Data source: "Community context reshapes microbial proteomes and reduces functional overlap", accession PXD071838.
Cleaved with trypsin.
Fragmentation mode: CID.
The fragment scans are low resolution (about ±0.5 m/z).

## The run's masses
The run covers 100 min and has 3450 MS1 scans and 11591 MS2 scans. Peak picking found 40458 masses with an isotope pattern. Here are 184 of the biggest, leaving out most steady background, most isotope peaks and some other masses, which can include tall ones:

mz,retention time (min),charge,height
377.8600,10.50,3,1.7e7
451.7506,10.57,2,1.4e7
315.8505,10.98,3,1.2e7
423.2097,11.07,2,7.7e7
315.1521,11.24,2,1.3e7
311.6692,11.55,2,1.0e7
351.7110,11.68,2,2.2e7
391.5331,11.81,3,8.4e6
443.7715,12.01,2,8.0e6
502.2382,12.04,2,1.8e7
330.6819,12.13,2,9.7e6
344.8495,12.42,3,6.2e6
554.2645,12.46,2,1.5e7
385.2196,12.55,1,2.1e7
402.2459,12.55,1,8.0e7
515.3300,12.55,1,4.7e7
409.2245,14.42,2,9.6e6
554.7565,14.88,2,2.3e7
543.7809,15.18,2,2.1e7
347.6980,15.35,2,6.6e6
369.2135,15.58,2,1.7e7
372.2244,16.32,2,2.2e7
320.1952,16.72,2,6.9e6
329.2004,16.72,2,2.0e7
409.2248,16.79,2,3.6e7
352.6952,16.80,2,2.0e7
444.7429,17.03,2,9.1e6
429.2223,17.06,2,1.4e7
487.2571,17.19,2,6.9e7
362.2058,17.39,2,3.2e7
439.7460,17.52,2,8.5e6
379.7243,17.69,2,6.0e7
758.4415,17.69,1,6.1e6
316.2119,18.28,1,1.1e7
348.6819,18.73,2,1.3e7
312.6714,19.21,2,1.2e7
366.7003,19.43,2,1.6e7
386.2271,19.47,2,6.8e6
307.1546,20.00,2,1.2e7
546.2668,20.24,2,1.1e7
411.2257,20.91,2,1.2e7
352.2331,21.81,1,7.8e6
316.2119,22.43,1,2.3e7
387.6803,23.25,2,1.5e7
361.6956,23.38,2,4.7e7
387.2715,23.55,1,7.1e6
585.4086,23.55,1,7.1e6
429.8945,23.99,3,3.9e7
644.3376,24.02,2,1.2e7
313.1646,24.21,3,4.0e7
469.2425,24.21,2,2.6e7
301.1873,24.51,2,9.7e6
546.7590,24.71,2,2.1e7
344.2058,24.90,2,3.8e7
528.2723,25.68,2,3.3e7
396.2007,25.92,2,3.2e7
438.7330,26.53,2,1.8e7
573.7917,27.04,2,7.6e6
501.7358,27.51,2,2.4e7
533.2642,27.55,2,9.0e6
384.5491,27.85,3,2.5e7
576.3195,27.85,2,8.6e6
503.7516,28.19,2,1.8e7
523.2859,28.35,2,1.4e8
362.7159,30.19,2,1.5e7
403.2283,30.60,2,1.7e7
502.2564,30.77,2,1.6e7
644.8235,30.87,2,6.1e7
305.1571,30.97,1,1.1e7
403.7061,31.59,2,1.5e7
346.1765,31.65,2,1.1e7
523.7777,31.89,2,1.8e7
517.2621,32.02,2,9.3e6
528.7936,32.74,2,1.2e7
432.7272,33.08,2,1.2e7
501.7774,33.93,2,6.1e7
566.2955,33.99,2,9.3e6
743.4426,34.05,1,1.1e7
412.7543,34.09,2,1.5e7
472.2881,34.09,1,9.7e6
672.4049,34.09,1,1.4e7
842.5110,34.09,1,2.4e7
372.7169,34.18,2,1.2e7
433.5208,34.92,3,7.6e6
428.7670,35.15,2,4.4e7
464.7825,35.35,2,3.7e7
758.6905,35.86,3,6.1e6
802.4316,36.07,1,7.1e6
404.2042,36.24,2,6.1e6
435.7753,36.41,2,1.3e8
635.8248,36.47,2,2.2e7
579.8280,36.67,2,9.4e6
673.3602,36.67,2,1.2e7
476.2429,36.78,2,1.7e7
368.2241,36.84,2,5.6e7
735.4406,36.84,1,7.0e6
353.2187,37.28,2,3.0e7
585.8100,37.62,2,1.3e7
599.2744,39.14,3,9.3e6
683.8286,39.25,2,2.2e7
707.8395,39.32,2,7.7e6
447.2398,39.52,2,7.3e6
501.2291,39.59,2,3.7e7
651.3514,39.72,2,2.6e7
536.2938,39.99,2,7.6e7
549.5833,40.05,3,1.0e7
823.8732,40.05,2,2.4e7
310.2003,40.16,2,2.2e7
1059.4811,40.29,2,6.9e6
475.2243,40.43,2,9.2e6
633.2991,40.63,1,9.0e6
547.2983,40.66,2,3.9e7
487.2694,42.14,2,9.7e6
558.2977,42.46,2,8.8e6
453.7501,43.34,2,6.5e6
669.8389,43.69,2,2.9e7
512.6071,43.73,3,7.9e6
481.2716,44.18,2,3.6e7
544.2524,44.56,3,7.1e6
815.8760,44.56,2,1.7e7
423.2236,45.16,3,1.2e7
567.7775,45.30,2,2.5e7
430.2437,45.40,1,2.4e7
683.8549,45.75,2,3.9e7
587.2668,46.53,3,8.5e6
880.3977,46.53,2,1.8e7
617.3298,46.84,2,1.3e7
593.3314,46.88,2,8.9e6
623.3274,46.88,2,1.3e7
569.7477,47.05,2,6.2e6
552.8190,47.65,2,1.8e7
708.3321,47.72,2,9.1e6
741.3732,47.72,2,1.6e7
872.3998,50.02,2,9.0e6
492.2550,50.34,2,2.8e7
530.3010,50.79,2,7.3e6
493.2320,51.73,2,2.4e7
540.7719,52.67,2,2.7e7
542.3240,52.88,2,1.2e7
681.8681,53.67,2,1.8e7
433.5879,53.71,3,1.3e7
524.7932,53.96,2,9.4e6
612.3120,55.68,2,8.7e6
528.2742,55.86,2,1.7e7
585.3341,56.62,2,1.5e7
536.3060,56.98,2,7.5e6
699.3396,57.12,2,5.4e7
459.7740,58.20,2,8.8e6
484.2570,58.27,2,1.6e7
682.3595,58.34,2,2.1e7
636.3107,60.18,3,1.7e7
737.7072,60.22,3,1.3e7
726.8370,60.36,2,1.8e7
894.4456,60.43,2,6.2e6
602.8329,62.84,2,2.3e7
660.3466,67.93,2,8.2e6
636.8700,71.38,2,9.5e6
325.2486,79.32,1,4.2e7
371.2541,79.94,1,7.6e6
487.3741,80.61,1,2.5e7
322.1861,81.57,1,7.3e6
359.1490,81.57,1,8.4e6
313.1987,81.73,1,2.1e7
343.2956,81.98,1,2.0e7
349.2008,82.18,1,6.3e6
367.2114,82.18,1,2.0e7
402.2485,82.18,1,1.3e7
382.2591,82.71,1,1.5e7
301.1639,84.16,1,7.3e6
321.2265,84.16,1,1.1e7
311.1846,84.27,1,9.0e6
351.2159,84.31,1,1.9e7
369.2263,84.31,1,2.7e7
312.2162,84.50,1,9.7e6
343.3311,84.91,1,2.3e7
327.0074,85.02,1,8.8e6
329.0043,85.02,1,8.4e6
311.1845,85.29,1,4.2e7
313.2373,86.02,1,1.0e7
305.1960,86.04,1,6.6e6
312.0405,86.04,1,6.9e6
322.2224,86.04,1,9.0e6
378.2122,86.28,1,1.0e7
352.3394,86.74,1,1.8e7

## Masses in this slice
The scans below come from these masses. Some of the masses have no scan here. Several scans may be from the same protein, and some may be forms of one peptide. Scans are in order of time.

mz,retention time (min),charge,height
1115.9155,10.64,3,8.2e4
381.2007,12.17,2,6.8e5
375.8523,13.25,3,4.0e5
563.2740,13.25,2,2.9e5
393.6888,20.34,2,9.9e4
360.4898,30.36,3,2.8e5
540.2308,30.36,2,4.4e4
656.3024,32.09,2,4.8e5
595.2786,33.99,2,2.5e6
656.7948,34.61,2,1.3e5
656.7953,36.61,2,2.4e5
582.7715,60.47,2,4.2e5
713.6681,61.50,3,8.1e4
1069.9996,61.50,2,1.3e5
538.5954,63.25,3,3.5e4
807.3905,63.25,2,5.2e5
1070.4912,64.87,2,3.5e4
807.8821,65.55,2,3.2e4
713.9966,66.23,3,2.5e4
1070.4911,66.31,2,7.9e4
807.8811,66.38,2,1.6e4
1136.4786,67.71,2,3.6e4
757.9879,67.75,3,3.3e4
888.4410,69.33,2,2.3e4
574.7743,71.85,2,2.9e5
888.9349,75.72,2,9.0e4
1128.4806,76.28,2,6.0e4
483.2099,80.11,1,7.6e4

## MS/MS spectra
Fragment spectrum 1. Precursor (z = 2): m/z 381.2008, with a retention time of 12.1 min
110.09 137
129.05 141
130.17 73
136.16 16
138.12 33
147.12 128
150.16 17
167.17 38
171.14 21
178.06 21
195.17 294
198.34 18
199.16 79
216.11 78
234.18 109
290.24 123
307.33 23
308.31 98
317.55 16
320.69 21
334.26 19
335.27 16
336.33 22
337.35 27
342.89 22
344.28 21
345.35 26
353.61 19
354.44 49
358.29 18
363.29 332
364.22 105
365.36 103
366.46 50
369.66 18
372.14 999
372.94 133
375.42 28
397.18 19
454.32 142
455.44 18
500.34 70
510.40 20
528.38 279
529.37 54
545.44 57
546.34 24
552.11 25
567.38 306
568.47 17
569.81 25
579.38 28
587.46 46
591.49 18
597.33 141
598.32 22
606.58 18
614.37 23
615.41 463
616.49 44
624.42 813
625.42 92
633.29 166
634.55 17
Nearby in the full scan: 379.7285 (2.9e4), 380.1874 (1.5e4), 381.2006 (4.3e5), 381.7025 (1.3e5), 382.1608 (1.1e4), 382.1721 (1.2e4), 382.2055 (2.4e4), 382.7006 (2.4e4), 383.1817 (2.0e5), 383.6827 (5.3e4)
Identified fragments: 147.12 y1 | 234.18 y2 | 454.32 y4 | 567.38 y5 | 624.42 y6 | 195.17 b2 | 308.31 b3 | 528.38 b5 | 615.41 b6 | 290.24 b3-H2O | 597.33 b6-H2O | 167.17 a2 | 500.34 a5 | 372.14 parent-H2O 2+ | 455.44 y4 isotope | 529.37 b5 isotope | 568.47 y5 isotope | 598.32 b6-H2O isotope | 616.49 b6 isotope | 625.42 y6 isotope
First choice: HGLGYSK [0.99]
Source protein: Cellobiose phosphorylase (SAMN02745229_03501, A0A1M6DC32, Butyrivibrio fibrisolvens)

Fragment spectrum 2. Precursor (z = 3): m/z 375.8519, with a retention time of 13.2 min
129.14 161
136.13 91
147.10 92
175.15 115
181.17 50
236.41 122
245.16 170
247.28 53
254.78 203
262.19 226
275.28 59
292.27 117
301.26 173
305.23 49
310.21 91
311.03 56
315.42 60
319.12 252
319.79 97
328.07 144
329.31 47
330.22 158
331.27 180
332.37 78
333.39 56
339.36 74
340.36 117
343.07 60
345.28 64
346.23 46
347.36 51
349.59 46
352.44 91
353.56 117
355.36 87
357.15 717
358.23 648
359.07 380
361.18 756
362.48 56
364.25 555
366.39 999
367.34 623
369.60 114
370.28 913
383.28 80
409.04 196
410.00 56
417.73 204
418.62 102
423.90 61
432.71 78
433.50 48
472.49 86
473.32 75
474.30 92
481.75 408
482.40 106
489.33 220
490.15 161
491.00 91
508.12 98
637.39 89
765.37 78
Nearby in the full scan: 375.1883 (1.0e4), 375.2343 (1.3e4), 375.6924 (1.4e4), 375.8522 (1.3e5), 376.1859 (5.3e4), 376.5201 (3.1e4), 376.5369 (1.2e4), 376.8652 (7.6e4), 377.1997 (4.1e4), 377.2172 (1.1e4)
Identified fragments: 147.10 y1 | 262.19 y2 | 361.18 y3 | 181.17 y3 2+ | 489.33 y4 | 417.73 y7 2+ | 481.75 y8 2+ | 292.27 b2 | 508.12 b4 | 254.78 b4 2+ | 637.39 b5 | 319.12 b5 2+ | 765.37 b6 | 383.28 b6 2+ | 432.71 b7 2+ | 129.14 y1-H2O | 245.16 y4 2+ or y2-NH3 | 370.28 parent-H2O 3+ | 136.13 imm Y
First choice: YKTDEQVDK [0.99]
Source protein: Cellobiose phosphorylase (SAMN02745229_03501, A0A1M6DC32, Butyrivibrio fibrisolvens)

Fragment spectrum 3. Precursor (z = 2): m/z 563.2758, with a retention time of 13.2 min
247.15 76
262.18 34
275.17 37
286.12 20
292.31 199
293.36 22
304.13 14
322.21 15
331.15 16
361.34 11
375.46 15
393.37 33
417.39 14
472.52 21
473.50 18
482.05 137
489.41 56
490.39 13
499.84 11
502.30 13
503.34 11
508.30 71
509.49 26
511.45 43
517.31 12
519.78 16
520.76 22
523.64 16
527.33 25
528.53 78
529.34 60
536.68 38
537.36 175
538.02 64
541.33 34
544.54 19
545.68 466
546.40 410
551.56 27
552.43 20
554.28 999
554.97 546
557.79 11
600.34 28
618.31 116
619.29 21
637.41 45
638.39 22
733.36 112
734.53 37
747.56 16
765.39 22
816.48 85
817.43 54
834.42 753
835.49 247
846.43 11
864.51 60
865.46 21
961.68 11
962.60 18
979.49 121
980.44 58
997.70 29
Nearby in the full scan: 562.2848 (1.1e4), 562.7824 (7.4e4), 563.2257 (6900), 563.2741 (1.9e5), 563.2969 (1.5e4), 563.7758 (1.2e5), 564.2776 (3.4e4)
Same neutral mass as scan 2, in a different charge state and at about the same time. Recurring here: that scan's b2, b4, b5, b6, y2, y4 and y8 2+.
Identified fragments: 262.18 y2 | 489.41 y4 | 618.31 y5 | 733.36 y6 | 834.42 y7 | 482.05 y8 2+ | 292.31 b2 | 393.37 b3 | 508.30 b4 | 637.41 b5 | 765.39 b6 | 864.51 b7 | 979.49 b8 | 600.34 y5-H2O | 816.48 y7-H2O | 275.17 b2-NH3 | 554.28 parent-H2O 2+ | 509.49 b4 isotope | 638.39 b5 isotope | 734.53 y6 isotope | 835.49 y7 isotope | 865.46 b7 isotope | 980.44 b8 isotope
First choice: YKTDEQVDK [0.99]
Source protein: Cellobiose phosphorylase (SAMN02745229_03501, A0A1M6DC32, Butyrivibrio fibrisolvens)

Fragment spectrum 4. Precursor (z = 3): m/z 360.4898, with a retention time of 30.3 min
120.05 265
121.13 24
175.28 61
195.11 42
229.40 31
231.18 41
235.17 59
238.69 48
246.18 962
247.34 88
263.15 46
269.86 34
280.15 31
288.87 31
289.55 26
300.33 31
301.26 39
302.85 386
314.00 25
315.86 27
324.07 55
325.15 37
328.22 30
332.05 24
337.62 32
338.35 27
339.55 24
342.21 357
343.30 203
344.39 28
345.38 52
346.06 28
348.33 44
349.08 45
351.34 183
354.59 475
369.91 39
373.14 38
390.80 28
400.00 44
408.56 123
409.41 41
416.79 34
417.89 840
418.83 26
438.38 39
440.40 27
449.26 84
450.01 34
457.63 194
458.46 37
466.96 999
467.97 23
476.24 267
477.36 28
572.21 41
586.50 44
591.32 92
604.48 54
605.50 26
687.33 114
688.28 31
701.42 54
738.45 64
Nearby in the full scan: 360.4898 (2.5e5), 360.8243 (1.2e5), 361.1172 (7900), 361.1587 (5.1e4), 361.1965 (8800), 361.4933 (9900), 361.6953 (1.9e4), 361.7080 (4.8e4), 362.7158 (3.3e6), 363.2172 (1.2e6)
Identified fragments: 175.28 y1 | 246.18 y2 | 476.24 y4 | 591.32 y5 | 738.45 y6 | 466.96 y8 2+ | 342.21 b3 | 302.85 b5 2+ | 417.89 b7 2+ | 351.34 b6-H2O 2+ | 354.59 parent-H2O 3+ | 120.05 imm F | 477.36 y4 isotope
First choice: FGHFDDDAR [0.99]
Source protein: Cellobiose phosphorylase (SAMN02745229_03501, A0A1M6DC32, Butyrivibrio fibrisolvens)

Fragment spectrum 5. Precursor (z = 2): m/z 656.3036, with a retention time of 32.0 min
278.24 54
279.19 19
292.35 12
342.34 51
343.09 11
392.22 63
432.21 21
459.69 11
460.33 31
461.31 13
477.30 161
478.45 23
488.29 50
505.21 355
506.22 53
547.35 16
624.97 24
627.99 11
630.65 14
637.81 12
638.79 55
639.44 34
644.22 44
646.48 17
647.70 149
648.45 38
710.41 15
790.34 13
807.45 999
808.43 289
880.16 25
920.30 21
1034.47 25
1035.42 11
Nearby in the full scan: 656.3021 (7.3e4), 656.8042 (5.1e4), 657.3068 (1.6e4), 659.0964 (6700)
Identified fragments: 432.21 y4 | 807.45 y7 | 920.30 y8 | 1034.47 y9 | 278.24 b2 | 392.22 b3 | 505.21 b4 | 488.29 b4-NH3 | 477.30 a4 | 506.22 b4 isotope | 808.43 y7 isotope | 1035.42 y9 isotope
First choice: YNNIPYDNNGK [0.95]
Source protein: Cellobiose phosphorylase (SAMN02745229_03501, A0A1M6DC32, Butyrivibrio fibrisolvens)

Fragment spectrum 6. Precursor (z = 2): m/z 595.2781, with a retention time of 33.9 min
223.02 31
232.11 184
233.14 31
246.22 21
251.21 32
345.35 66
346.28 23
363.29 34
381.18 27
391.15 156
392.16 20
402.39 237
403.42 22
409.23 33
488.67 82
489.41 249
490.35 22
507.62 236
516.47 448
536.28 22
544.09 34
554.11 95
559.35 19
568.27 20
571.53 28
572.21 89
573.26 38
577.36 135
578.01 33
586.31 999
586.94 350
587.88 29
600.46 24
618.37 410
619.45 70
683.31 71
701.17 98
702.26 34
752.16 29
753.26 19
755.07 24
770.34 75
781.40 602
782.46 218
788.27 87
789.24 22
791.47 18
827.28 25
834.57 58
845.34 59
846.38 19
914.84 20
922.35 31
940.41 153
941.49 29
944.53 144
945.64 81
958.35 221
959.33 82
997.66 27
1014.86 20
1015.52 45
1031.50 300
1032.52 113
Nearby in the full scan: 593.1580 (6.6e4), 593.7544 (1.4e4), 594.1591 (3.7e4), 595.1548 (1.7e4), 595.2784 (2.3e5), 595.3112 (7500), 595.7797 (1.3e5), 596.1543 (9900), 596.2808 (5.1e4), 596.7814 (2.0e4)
Identified fragments: 232.11 y2 | 345.35 y3 | 402.39 y4 | 489.41 y5 | 618.37 y6 | 781.40 y7 | 944.53 y8 | 1031.50 y9 | 516.47 y9 2+ | 246.22 b3 | 409.23 b4 | 572.21 b5 | 701.17 b6 | 788.27 b7 | 845.34 b8 | 958.35 b9 | 1015.52 b10 | 600.46 y6-H2O | 391.15 b4-H2O | 554.11 b5-H2O | 683.31 b6-H2O | 770.34 b7-H2O | 827.28 b8-H2O | 940.41 b9-H2O | 381.18 a4 | 586.31 parent-H2O 2+ | 392.16 b4-H2O isotope | 403.42 y4 isotope | 490.35 y5 isotope | 573.26 b5 isotope | 619.45 y6 isotope | 702.26 b6 isotope | 782.46 y7 isotope | 789.24 b7 isotope | 846.38 b8 isotope | 941.49 b9-H2O isotope | 945.64 y8 isotope | 959.33 b9 isotope | 1032.52 y9 isotope
First choice: SASYYESGIGR [0.99]
Source protein: Cellobiose phosphorylase (SAMN02745229_03501, A0A1M6DC32, Butyrivibrio fibrisolvens)

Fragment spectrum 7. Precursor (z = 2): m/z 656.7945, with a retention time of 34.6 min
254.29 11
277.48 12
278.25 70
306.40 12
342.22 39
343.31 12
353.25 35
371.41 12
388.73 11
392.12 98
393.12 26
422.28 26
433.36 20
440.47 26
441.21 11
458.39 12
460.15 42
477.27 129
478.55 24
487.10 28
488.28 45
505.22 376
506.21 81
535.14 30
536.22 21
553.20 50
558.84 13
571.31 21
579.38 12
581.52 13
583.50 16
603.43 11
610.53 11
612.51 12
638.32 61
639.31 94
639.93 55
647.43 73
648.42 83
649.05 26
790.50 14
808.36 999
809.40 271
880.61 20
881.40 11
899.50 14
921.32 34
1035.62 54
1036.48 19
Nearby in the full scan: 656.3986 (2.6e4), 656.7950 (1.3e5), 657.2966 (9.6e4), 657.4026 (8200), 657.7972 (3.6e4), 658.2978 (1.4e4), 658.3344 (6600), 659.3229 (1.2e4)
Compared with scan 5, this peptide measures about 0.98 Da heavier. The peaks in common include that scan's b2, b3 and b4.
Identified fragments: 433.36 y4 | 808.36 y7 | 921.32 y8 | 1035.62 y9 | 278.25 b2 | 392.12 b3 | 505.22 b4 | 880.61 b7 | 487.10 b4-H2O | 488.28 b4-NH3 | 477.27 a4 | 393.12 b3 isotope | 506.21 b4 isotope | 809.40 y7 isotope | 1036.48 y9 isotope
First choice: YNNIPYDNN[Deamidated]GK [0.55] or YNNIPYDN[Deamidated]NGK [0.20]
The fragments leave the site open.
Source protein: Cellobiose phosphorylase (SAMN02745229_03501, A0A1M6DC32, Butyrivibrio fibrisolvens), if the peptide is right

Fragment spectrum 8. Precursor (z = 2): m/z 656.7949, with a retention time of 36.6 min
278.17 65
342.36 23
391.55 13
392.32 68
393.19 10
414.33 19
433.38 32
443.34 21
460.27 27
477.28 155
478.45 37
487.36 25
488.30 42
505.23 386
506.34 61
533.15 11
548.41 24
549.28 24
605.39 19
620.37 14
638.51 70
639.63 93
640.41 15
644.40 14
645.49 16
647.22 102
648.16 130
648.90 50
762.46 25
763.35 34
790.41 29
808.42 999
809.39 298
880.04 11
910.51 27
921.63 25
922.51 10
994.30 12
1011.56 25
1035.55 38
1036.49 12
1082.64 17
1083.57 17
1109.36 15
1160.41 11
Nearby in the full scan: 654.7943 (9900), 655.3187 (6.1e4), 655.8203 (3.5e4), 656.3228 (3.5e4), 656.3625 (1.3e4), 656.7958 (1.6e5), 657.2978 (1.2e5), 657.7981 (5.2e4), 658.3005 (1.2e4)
Compared with scan 5, this peptide measures about 0.98 Da heavier. Shared peaks include scan 5's b2, b3 and b4.
Identified fragments: 433.38 y4 | 548.41 y5 | 808.42 y7 | 921.63 y8 | 1035.55 y9 | 278.17 b2 | 392.32 b3 | 505.23 b4 | 790.41 y7-H2O | 487.36 b4-H2O | 488.30 b4-NH3 | 477.28 a4 | 648.16 parent-H2O 2+ | 393.19 b3 isotope | 506.34 b4 isotope | 809.39 y7 isotope | 922.51 y8 isotope | 1036.49 y9 isotope
First choice: YNNIPYDNN[Deamidated]GK [0.95]
Source protein: Cellobiose phosphorylase (SAMN02745229_03501, A0A1M6DC32, Butyrivibrio fibrisolvens)

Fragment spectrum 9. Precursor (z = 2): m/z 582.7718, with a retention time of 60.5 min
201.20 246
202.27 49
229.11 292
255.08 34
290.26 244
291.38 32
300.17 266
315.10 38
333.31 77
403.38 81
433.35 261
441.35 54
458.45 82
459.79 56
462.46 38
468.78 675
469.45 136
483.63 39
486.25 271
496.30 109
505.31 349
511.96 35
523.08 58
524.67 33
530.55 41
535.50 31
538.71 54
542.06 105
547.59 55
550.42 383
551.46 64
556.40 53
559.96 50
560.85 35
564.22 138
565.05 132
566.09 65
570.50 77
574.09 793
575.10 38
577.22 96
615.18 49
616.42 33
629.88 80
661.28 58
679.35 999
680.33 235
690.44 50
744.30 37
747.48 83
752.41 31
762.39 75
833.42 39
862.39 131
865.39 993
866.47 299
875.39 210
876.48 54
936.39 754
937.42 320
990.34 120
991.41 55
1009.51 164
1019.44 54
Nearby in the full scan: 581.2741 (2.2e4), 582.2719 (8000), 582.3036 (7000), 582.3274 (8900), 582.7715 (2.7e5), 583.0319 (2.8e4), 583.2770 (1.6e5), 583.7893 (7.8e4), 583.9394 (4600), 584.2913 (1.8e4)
Identified fragments: 290.26 y2 | 403.38 y3 | 550.42 y4 | 679.35 y5 | 865.39 y6 | 433.35 y6 2+ | 936.39 y7 | 468.78 y7 2+ | 229.11 b2 | 300.17 b3 | 486.25 b4 | 615.18 b5 | 762.39 b6 | 875.39 b7 | 990.34 b8 | 661.28 y5-H2O | 744.30 b6-H2O | 201.20 a2 | 574.09 parent-H2O 2+ | 551.46 y4 isotope | 680.33 y5 isotope | 866.47 y6 isotope | 876.48 b7 isotope | 937.42 y7 isotope | 991.41 b8 isotope
First choice: DLAWEM[Oxidation]LDR [0.99]
Source protein: Cellobiose phosphorylase (SAMN02745229_03501, A0A1M6DC32, Butyrivibrio fibrisolvens)

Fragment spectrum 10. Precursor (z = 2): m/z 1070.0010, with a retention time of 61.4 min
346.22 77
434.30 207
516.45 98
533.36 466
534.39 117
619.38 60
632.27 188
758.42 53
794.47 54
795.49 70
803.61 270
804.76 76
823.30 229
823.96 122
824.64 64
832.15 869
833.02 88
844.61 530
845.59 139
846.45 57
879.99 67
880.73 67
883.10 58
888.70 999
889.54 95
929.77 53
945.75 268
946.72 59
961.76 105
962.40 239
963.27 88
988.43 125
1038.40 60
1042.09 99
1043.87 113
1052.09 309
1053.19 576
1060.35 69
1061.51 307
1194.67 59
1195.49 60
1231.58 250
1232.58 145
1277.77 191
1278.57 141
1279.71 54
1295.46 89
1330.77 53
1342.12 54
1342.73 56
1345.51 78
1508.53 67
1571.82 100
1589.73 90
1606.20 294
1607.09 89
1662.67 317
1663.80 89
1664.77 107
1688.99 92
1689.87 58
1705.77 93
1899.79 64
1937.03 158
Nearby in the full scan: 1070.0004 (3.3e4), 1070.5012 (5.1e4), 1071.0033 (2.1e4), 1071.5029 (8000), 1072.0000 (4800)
Identified fragments: 434.30 y4 | 533.36 y5 | 632.27 y6 | 844.61 y8 | 945.75 y9 | 1231.58 y12 | 1345.51 y13 | 803.61 y15 2+ | 1662.67 y16 | 832.15 y16 2+ | 888.70 y17 2+ | 962.40 y18 2+ | 794.47 b7 | 1194.67 b11 | 1295.46 b12 | 1705.77 b16 | 346.22 b3-H2O | 1277.77 b12-H2O | 1589.73 b15-NH3 | 1688.99 b16-NH3 | 516.45 b5-H2O or y5-NH3 | 845.59 y8 isotope | 946.72 y9 isotope | 1232.58 y12 isotope | 1663.80 y16 isotope | 1689.87 b16-NH3 isotope
First choice: ESFLGPYNGNDTPDVVTEGK [0.99]
Source protein: Cellobiose phosphorylase (SAMN02745229_03501, A0A1M6DC32, Butyrivibrio fibrisolvens)

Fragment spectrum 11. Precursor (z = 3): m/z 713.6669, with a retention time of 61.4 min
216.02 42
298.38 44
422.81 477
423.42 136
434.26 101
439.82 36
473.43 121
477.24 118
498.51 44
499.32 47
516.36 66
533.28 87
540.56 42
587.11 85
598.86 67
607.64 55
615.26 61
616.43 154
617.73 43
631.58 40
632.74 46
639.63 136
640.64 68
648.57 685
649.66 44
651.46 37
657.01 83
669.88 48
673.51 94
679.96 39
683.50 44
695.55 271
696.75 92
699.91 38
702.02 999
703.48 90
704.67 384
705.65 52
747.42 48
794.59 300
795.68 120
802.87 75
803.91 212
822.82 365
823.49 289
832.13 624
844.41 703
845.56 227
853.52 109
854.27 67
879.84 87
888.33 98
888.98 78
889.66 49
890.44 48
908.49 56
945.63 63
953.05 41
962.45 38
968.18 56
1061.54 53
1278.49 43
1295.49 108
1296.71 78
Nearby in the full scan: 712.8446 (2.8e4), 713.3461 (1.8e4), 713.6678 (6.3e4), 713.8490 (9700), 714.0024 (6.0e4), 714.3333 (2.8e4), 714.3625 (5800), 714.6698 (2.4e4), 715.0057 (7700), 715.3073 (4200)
The same neutral mass as scan 10, at another charge and at about the same time. Shared peaks include scan 10's b12, y4, y5, y8, y9, y16 2+, y17 2+ and y18 2+.
Identified fragments: 434.26 y4 | 533.28 y5 | 747.42 y7 | 844.41 y8 | 422.81 y8 2+ | 945.63 y9 | 473.43 y9 2+ | 616.43 y12 2+ | 673.51 y13 2+ | 832.13 y16 2+ | 888.33 y17 2+ | 962.45 y18 2+ | 477.24 b4 | 908.49 b8 | 1295.49 b12 | 648.57 b12 2+ | 853.52 b16 2+ | 615.26 y6-NH3 | 953.05 y18-H2O 2+ | 1061.54 b10-H2O | 1278.49 b12-NH3 | 845.56 y8 isotope
First choice: ESFLGPYNGNDTPDVVTEGK [0.99]
Source protein: Cellobiose phosphorylase (SAMN02745229_03501, A0A1M6DC32, Butyrivibrio fibrisolvens)

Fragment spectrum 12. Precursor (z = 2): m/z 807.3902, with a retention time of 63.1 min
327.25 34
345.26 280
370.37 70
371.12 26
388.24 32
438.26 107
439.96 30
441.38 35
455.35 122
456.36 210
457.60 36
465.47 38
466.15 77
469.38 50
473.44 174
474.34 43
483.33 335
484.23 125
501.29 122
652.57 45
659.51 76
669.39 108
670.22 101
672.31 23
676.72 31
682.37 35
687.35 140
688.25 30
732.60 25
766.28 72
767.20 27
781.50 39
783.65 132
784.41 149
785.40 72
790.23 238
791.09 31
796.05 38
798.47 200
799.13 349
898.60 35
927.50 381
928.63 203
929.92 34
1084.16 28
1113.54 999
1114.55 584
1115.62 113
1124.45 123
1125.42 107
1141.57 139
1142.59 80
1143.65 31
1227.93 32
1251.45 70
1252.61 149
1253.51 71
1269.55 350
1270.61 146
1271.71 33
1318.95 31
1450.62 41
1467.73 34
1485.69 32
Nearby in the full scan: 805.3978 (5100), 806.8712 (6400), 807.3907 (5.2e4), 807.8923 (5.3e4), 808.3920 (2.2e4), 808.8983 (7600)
Identified fragments: 345.26 y3 | 473.44 y4 | 659.51 y5 | 927.50 y8 | 1113.54 y9 | 388.24 b4 | 501.29 b5 | 687.35 b6 | 1141.57 b10 | 1269.55 b11 | 1467.73 b13 | 327.25 y3-H2O | 456.36 y4-NH3 | 371.12 b4-NH3 | 483.33 b5-H2O | 669.39 b6-H2O | 784.41 b7-NH3 | 1124.45 b10-NH3 | 1252.61 b11-NH3 | 1450.62 b13-NH3 | 455.35 y4-H2O or y8-H2O 2+ | 798.47 parent-H2O 2+ | 474.34 y4 isotope | 688.25 b6 isotope | 785.40 b7-NH3 isotope | 928.63 y8 isotope | 1114.55 y9 isotope | 1125.42 b10-NH3 isotope | 1142.59 b10 isotope | 1253.51 b11-NH3 isotope | 1270.61 b11 isotope
First choice: DGNTIWNPGWQPTK [0.99]
Source protein: Cellobiose phosphorylase (SAMN02745229_03501, A0A1M6DC32, Butyrivibrio fibrisolvens)

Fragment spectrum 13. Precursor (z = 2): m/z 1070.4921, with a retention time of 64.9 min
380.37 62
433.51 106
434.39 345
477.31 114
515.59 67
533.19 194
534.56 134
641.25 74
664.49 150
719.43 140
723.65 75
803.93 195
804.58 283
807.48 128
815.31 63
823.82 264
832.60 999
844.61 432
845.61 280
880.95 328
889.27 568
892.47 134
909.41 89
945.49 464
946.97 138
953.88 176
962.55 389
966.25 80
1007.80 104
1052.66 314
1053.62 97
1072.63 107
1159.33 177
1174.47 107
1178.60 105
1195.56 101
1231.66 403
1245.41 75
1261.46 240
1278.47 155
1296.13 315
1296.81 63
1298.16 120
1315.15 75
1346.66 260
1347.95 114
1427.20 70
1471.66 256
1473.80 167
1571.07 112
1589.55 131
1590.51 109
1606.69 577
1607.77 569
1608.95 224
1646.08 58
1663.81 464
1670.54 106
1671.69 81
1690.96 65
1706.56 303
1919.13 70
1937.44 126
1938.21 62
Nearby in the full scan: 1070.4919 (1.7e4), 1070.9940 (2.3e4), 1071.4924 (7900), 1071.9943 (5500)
Against scan 10, this peptide measures about 0.98 Da heavier. Shared peaks include scan 10's y4, y5, y8, y9, y12, y15 2+, y16 2+ and y18 2+.
Identified fragments: 434.39 y4 | 533.19 y5 | 844.61 y8 | 945.49 y9 | 1174.47 y11 | 1231.66 y12 | 1346.66 y13 | 1606.69 y15 | 803.93 y15 2+ | 1663.81 y16 | 832.60 y16 2+ | 889.27 y17 2+ | 962.55 y18 2+ | 477.31 b4 | 534.56 b5 | 909.41 b8 | 966.25 b9 | 1195.56 b11 | 1296.81 b12 | 1706.56 b16 | 892.47 b8-NH3 | 1178.60 b11-NH3 | 1278.47 b12-H2O | 1589.55 b15-H2O or y15-NH3 | 845.61 y8 isotope
First choice: ESFLGPYN[Deamidated]GNDTPDVVTEGK [0.99]
Source protein: Cellobiose phosphorylase (SAMN02745229_03501, A0A1M6DC32, Butyrivibrio fibrisolvens)

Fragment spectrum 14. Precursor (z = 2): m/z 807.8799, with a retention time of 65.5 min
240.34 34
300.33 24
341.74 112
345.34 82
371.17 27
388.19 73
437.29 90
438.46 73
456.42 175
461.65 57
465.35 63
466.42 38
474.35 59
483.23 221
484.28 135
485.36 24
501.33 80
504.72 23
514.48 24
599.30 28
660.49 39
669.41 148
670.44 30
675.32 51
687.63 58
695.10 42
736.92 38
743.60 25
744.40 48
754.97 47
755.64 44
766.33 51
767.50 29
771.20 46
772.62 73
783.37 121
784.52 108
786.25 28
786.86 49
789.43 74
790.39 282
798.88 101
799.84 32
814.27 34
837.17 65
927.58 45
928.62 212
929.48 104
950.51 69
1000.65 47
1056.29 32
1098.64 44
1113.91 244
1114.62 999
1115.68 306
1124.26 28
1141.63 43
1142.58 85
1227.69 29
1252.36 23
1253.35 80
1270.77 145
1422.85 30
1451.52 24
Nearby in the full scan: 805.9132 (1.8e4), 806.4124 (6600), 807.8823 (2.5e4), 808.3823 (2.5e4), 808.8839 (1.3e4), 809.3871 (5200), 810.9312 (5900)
Against scan 12, the neutral mass is about 0.98 Da heavier. Recurring here: that scan's b4, b5, b10 and y3.
Identified fragments: 345.34 y3 | 474.35 y4 | 660.49 y5 | 928.62 y8 | 1114.62 y9 | 1227.69 y10 | 388.19 b4 | 501.33 b5 | 1141.63 b10 | 1270.77 b11 | 371.17 b4-NH3 | 483.23 b5-H2O | 669.41 b6-H2O | 783.37 b7-H2O | 927.58 a9 | 798.88 parent-H2O 2+ | 929.48 y8 isotope | 1115.68 y9 isotope
First choice: DGNTIWNPGWQ[Deamidated]PTK [0.98]
Source protein: Cellobiose phosphorylase (SAMN02745229_03501, A0A1M6DC32, Butyrivibrio fibrisolvens)

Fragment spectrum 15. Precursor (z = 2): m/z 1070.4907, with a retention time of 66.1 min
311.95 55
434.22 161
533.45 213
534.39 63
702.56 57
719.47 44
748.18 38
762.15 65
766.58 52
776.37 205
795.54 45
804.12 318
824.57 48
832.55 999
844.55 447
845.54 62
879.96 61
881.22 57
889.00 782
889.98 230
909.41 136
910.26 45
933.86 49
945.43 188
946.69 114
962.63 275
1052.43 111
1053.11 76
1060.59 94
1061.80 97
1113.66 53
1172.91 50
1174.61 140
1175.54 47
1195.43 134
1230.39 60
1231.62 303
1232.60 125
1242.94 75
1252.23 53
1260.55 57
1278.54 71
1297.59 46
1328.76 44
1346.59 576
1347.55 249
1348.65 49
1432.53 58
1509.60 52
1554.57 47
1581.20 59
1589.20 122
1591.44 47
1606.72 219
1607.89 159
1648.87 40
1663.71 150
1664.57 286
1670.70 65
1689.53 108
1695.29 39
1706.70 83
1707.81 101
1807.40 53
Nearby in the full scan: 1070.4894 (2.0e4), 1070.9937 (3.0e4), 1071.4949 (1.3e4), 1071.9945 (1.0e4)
Same precursor as scan 13. Recurring here: that scan's y12, y13, y15, y15 2+, y16, y16 2+, y17 2+ and y18 2+.
Identified fragments: 434.22 y4 | 533.45 y5 | 844.55 y8 | 945.43 y9 | 1060.59 y10 | 1174.61 y11 | 1231.62 y12 | 1346.59 y13 | 1509.60 y14 | 1606.72 y15 | 804.12 y15 2+ | 1663.71 y16 | 832.55 y16 2+ | 889.00 y17 2+ | 962.63 y18 2+ | 909.41 b8 | 1195.43 b11 | 1706.70 b16 | 879.96 y17-H2O 2+ | 776.37 b7-H2O | 1278.54 b12-H2O | 1052.43 a10 | 1061.80 parent-H2O 2+ | 845.54 y8 isotope | 910.26 b8 isotope | 1175.54 y11 isotope | 1232.60 y12 isotope | 1347.55 y13 isotope | 1607.89 y15 isotope | 1707.81 b16 isotope
First choice: ESFLGPYN[Deamidated]GNDTPDVVTEGK [0.95]
Source protein: Cellobiose phosphorylase (SAMN02745229_03501, A0A1M6DC32, Butyrivibrio fibrisolvens)

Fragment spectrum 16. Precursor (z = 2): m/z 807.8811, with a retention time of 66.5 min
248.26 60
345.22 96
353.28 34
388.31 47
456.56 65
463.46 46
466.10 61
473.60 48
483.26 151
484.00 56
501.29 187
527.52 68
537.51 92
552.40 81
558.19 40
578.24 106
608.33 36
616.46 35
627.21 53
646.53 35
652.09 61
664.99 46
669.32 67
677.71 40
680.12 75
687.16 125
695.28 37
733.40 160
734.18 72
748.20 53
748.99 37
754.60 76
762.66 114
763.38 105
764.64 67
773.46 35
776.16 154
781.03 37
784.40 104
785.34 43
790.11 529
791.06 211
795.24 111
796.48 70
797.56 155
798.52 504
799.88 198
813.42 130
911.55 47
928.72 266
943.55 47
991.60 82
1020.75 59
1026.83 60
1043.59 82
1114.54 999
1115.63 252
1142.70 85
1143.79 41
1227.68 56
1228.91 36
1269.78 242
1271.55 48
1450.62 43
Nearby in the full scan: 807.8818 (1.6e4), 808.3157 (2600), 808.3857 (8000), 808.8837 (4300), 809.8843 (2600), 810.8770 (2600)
The same precursor as scan 14. A modification may sit on another residue here, which would move the fragments between the two sites. Recurring here: scan 14's b4, b5, y3, y9 and y10.
Identified fragments: 248.26 y2 | 345.22 y3 | 813.42 y7 | 1114.54 y9 | 1227.68 y10 | 664.99 y11 2+ | 388.31 b4 | 501.29 b5 | 687.16 b6 | 1142.70 b10 | 911.55 y8-NH3 | 483.26 b5-H2O | 669.32 b6-H2O | 784.40 b7-H2O | 1450.62 b13-H2O | 798.52 parent-H2O 2+ | 1115.63 y9 isotope | 1143.79 b10 isotope
First choice: DGNTIWN[Deamidated]PGWQPTK [0.99]
Source protein: Cellobiose phosphorylase (SAMN02745229_03501, A0A1M6DC32, Butyrivibrio fibrisolvens)

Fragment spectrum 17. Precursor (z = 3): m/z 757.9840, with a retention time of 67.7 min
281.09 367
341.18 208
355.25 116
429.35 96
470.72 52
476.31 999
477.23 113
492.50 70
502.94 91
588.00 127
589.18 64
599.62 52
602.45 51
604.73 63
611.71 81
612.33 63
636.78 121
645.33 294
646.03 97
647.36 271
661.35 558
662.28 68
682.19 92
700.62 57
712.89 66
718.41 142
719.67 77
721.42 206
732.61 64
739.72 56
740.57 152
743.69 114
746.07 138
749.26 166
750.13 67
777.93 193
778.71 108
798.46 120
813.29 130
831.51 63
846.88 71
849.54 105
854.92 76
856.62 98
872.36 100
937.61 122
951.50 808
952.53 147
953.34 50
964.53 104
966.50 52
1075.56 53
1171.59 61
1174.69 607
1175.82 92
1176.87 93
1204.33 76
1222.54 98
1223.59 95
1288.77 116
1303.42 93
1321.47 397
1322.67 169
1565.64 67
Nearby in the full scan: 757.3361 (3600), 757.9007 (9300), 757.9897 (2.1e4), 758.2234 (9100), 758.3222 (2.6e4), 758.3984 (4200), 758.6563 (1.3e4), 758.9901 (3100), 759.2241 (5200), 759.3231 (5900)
Identified fragments: 951.50 y8 | 476.31 y8 2+ | 599.62 y10 2+ | 721.42 y12 2+ | 777.93 y13 2+ | 718.41 b7 | 831.51 b8 | 1075.56 b10 | 1222.54 b11 | 611.71 b11 2+ | 1321.47 b12 | 661.35 b12 2+ | 1565.64 b14 | 952.53 y8 isotope | 1223.59 b11 isotope
First choice: ETGDDSILDEM[Oxidation]VPFDNDESK [0.90]
Source protein: Cellobiose phosphorylase (SAMN02745229_03501, A0A1M6DC32, Butyrivibrio fibrisolvens)

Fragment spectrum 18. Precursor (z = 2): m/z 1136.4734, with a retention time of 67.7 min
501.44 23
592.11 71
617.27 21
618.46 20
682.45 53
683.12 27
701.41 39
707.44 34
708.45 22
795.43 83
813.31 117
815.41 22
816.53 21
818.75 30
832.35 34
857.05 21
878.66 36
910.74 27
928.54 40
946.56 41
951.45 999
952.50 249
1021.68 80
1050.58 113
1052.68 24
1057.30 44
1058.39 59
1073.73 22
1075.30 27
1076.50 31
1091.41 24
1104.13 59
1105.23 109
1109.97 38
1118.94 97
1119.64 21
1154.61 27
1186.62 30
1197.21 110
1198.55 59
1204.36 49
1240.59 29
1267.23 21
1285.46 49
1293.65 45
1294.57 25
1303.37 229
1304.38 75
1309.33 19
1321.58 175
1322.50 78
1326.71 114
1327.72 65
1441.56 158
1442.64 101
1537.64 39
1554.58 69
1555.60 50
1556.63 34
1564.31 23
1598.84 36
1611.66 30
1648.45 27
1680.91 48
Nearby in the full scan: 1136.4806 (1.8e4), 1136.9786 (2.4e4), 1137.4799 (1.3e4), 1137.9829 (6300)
Same neutral mass as scan 17, in a different charge state and at about the same time. The peaks in common include scan 17's b10, b12 and y8.
Identified fragments: 592.11 y5 | 707.44 y6 | 951.45 y8 | 1050.58 y9 | 1197.21 y10 | 1326.71 y11 | 1441.56 y12 | 1554.58 y13 | 1021.68 y18 2+ | 946.56 b9 | 1075.30 b10 | 1321.58 b12 | 1309.33 y11-NH3 | 813.31 b8-H2O | 928.54 b9-H2O | 1057.30 b10-H2O | 1204.36 b11-H2O | 1303.37 b12-H2O | 1293.65 a12 | 952.50 y8 isotope | 1304.38 b12-H2O isotope | 1322.50 b12 isotope | 1327.72 y11 isotope | 1442.64 y12 isotope | 1555.60 y13 isotope
First choice: ETGDDSILDEM[Oxidation]VPFDNDESK [0.90]
Source protein: Cellobiose phosphorylase (SAMN02745229_03501, A0A1M6DC32, Butyrivibrio fibrisolvens)

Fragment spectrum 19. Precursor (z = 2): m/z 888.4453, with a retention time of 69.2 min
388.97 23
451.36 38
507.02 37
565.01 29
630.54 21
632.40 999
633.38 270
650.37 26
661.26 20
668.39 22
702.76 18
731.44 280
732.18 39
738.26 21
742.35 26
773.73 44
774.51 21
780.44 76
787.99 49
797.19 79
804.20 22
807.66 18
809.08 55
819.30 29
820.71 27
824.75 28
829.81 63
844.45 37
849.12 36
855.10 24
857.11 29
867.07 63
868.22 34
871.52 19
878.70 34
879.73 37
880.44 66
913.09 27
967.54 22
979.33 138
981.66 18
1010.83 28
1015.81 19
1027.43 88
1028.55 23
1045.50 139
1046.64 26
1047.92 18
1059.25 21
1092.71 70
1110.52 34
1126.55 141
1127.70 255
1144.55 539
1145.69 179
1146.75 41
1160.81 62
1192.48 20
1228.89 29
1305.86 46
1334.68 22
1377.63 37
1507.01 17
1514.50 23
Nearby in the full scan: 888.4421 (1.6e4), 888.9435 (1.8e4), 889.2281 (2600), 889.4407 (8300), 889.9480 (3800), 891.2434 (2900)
Identified fragments: 632.40 y5 | 731.44 y6 | 979.33 y8 | 1092.71 y9 | 1305.86 y11 | 1045.50 b10 | 1144.55 b11 | 780.44 b8-NH3 | 880.44 b9-H2O | 1027.43 b10-H2O | 1126.55 b11-H2O | 1127.70 b11-NH3 | 633.38 y5 isotope | 1046.64 b10 isotope | 1145.69 b11 isotope
First choice: NGVEANVLTFVPMNDR [0.90]
Source protein: Cellobiose phosphorylase (SAMN02745229_03501, A0A1M6DC32, Butyrivibrio fibrisolvens)

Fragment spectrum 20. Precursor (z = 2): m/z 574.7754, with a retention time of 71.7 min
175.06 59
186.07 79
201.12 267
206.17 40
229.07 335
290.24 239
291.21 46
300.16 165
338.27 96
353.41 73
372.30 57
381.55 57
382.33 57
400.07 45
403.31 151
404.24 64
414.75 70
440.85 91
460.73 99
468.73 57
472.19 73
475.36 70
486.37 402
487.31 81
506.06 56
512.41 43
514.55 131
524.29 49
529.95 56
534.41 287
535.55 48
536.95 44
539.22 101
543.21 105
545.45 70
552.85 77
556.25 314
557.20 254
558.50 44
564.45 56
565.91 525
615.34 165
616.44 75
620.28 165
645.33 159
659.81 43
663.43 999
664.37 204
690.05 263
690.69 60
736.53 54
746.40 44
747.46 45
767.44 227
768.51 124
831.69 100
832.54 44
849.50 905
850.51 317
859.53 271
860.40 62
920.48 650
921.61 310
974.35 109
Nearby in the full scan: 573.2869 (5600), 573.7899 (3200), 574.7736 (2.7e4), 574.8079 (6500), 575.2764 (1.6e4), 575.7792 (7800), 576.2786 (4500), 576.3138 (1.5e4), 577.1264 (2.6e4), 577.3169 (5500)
Against scan 9, the neutral mass is about 15.99 Da lighter. The peaks in common include scan 9's b2, b3, b4, b5, y2 and y3. Moved by the same mass: scan 9's b6 to 746.40, b7 to 859.53, y4 to 534.41, y5 to 663.43, y6 to 849.50.
Identified fragments: 175.06 y1 | 290.24 y2 | 403.31 y3 | 534.41 y4 | 663.43 y5 | 849.50 y6 | 920.48 y7 | 460.73 y7 2+ | 229.07 b2 | 300.16 b3 | 486.37 b4 | 615.34 b5 | 746.40 b6 | 859.53 b7 | 645.33 y5-H2O | 201.12 a2 | 565.91 parent-H2O 2+ | 487.31 b4 isotope | 535.55 y4 isotope | 616.44 b5 isotope | 664.37 y5 isotope | 850.51 y6 isotope | 860.40 b7 isotope | 921.61 y7 isotope
First choice: DLAWEMLDR [0.99]
Source protein: Cellobiose phosphorylase (SAMN02745229_03501, A0A1M6DC32, Butyrivibrio fibrisolvens)

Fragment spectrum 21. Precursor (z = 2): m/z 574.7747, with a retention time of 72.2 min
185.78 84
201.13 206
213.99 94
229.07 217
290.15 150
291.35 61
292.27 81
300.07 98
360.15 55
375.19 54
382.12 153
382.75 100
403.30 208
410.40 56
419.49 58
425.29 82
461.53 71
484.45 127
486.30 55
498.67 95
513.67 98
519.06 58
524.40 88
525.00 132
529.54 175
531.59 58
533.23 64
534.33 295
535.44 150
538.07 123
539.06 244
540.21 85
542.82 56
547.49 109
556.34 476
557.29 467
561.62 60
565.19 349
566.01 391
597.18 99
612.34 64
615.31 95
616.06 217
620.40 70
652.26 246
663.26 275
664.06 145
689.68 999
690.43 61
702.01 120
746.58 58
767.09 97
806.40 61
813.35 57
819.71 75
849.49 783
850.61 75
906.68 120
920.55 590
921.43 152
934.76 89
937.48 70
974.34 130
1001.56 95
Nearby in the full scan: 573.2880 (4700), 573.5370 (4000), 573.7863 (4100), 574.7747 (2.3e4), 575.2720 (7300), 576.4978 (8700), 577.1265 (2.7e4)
The same precursor as scan 20. The peaks in common include that scan's b5, b6, y2, y3, y4, y5, y6 and y7.
Identified fragments: 290.15 y2 | 403.30 y3 | 534.33 y4 | 663.26 y5 | 849.49 y6 | 425.29 y6 2+ | 920.55 y7 | 229.07 b2 | 300.07 b3 | 486.30 b4 | 615.31 b5 | 746.58 b6 | 974.34 b8 | 597.18 b5-H2O | 201.13 a2 | 566.01 parent-H2O 2+ | 664.06 y5 isotope | 850.61 y6 isotope | 921.43 y7 isotope
First choice: DLAWEMLDR [0.99]
Source protein: Cellobiose phosphorylase (SAMN02745229_03501, A0A1M6DC32, Butyrivibrio fibrisolvens)

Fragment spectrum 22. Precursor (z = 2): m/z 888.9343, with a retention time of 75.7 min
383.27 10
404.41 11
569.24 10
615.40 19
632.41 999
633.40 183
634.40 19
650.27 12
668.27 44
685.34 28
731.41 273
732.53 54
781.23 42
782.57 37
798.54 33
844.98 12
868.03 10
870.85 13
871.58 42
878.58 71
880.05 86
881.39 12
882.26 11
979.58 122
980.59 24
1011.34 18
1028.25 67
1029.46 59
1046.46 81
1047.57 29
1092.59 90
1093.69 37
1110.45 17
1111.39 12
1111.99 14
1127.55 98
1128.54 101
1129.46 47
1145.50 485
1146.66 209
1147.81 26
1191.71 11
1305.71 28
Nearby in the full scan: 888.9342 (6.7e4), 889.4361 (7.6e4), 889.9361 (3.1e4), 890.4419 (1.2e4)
Against scan 19, this peptide measures about 0.98 Da heavier. Recurring here: scan 19's y5, y6, y8, y9 and y11.
Identified fragments: 632.41 y5 | 731.41 y6 | 878.58 y7 | 979.58 y8 | 1092.59 y9 | 1305.71 y11 | 685.34 b7 | 798.54 b8 | 1046.46 b10 | 1145.50 b11 | 668.27 b7-NH3 | 781.23 b8-NH3 | 1127.55 b11-H2O | 1128.54 b11-NH3 | 871.58 a9 | 880.05 parent-H2O 2+ | 633.40 y5 isotope | 732.53 y6 isotope | 980.59 y8 isotope | 1047.57 b10 isotope | 1093.69 y9 isotope | 1129.46 b11-NH3 isotope | 1146.66 b11 isotope
First choice: N[Deamidated]GVEANVLTFVPMNDR [0.75] or NGVEAN[Deamidated]VLTFVPMNDR [0.05]
The fragments leave the site open.
Source protein: Cellobiose phosphorylase (SAMN02745229_03501, A0A1M6DC32, Butyrivibrio fibrisolvens), if the peptide is right

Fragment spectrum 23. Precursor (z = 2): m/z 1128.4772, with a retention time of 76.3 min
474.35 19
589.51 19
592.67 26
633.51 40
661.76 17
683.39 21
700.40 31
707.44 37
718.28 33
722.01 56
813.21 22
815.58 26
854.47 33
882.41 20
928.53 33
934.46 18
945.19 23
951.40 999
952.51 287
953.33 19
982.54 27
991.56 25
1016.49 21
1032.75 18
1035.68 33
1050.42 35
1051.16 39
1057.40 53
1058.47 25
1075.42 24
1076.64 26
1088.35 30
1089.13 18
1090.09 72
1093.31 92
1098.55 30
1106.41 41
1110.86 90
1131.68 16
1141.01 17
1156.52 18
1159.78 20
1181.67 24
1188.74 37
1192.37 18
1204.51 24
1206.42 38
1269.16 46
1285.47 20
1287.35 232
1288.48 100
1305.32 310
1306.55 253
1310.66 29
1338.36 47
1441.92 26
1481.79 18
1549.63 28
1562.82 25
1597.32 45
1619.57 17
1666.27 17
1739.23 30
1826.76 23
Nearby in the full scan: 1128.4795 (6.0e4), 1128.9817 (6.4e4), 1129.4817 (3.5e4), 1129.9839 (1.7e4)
Against scan 17, this peptide measures about 15.99 Da lighter. Recurring here: that scan's b7, b10 and y8. Moved by the same mass: scan 17's b11 to 1206.42, b12 to 1305.32, b14 to 1549.63.
Identified fragments: 707.44 y6 | 854.47 y7 | 951.40 y8 | 1050.42 y9 | 1181.67 y10 | 1310.66 y11 | 718.28 b7 | 1075.42 b10 | 1206.42 b11 | 1305.32 b12 | 1549.63 b14 | 700.40 b7-H2O | 813.21 b8-H2O | 928.53 b9-H2O | 1057.40 b10-H2O | 1287.35 b12-H2O | 952.51 y8 isotope | 1058.47 b10-H2O isotope | 1288.48 b12-H2O isotope
First choice: ETGDDSILDEMVPFDNDESK [0.90]
Source protein: Cellobiose phosphorylase (SAMN02745229_03501, A0A1M6DC32, Butyrivibrio fibrisolvens)

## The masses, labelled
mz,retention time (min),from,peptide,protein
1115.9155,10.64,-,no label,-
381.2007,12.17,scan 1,HGLGYSK,Cellobiose phosphorylase (A0A1M6DC32)
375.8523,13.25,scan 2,YKTDEQVDK,Cellobiose phosphorylase (A0A1M6DC32)
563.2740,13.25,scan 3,YKTDEQVDK,Cellobiose phosphorylase (A0A1M6DC32)
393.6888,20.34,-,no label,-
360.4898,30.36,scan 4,FGHFDDDAR,Cellobiose phosphorylase (A0A1M6DC32)
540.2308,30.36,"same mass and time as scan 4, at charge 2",FGHFDDDAR,Cellobiose phosphorylase (A0A1M6DC32)
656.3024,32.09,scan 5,YNNIPYDNNGK,Cellobiose phosphorylase (A0A1M6DC32)
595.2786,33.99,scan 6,SASYYESGIGR,Cellobiose phosphorylase (A0A1M6DC32)
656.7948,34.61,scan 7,YNNIPYDNN[Deamidated]GK (uncertain),"Cellobiose phosphorylase (A0A1M6DC32), if the peptide is right"
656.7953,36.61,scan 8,YNNIPYDNN[Deamidated]GK,Cellobiose phosphorylase (A0A1M6DC32)
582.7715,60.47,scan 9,DLAWEM[Oxidation]LDR,Cellobiose phosphorylase (A0A1M6DC32)
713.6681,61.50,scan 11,ESFLGPYNGNDTPDVVTEGK,Cellobiose phosphorylase (A0A1M6DC32)
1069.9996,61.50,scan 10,ESFLGPYNGNDTPDVVTEGK,Cellobiose phosphorylase (A0A1M6DC32)
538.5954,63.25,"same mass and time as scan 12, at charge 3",DGNTIWNPGWQPTK,Cellobiose phosphorylase (A0A1M6DC32)
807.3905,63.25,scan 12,DGNTIWNPGWQPTK,Cellobiose phosphorylase (A0A1M6DC32)
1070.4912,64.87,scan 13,ESFLGPYN[Deamidated]GNDTPDVVTEGK,Cellobiose phosphorylase (A0A1M6DC32)
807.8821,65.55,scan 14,DGNTIWNPGWQ[Deamidated]PTK,Cellobiose phosphorylase (A0A1M6DC32)
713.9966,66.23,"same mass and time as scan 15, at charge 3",ESFLGPYN[Deamidated]GNDTPDVVTEGK,Cellobiose phosphorylase (A0A1M6DC32)
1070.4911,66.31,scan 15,ESFLGPYN[Deamidated]GNDTPDVVTEGK,Cellobiose phosphorylase (A0A1M6DC32)
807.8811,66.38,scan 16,DGNTIWN[Deamidated]PGWQPTK,Cellobiose phosphorylase (A0A1M6DC32)
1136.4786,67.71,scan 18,ETGDDSILDEM[Oxidation]VPFDNDESK,Cellobiose phosphorylase (A0A1M6DC32)
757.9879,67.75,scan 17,ETGDDSILDEM[Oxidation]VPFDNDESK,Cellobiose phosphorylase (A0A1M6DC32)
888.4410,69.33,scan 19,NGVEANVLTFVPMNDR,Cellobiose phosphorylase (A0A1M6DC32)
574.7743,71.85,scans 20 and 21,DLAWEMLDR,Cellobiose phosphorylase (A0A1M6DC32)
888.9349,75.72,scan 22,N[Deamidated]GVEANVLTFVPMNDR (uncertain),"Cellobiose phosphorylase (A0A1M6DC32), if the peptide is right"
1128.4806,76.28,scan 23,ETGDDSILDEMVPFDNDESK,Cellobiose phosphorylase (A0A1M6DC32)
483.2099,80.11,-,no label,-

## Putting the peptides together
- Scans 1, 2, 3, 4, 5, 6, 8, 9, 10, 11, 12, 13, 14, 15, 16, 17, 18, 19, 20, 21 and 23: 10 peptides of Cellobiose phosphorylase (SAMN02745229_03501, A0A1M6DC32, Butyrivibrio fibrisolvens). These scans cover residues 3-11, 60-70, 76-89, 99-105, 111-126, 210-229, 282-299, 345-355 and 430-449 of its 811 residues. Scans 7 and 22 may belong here too.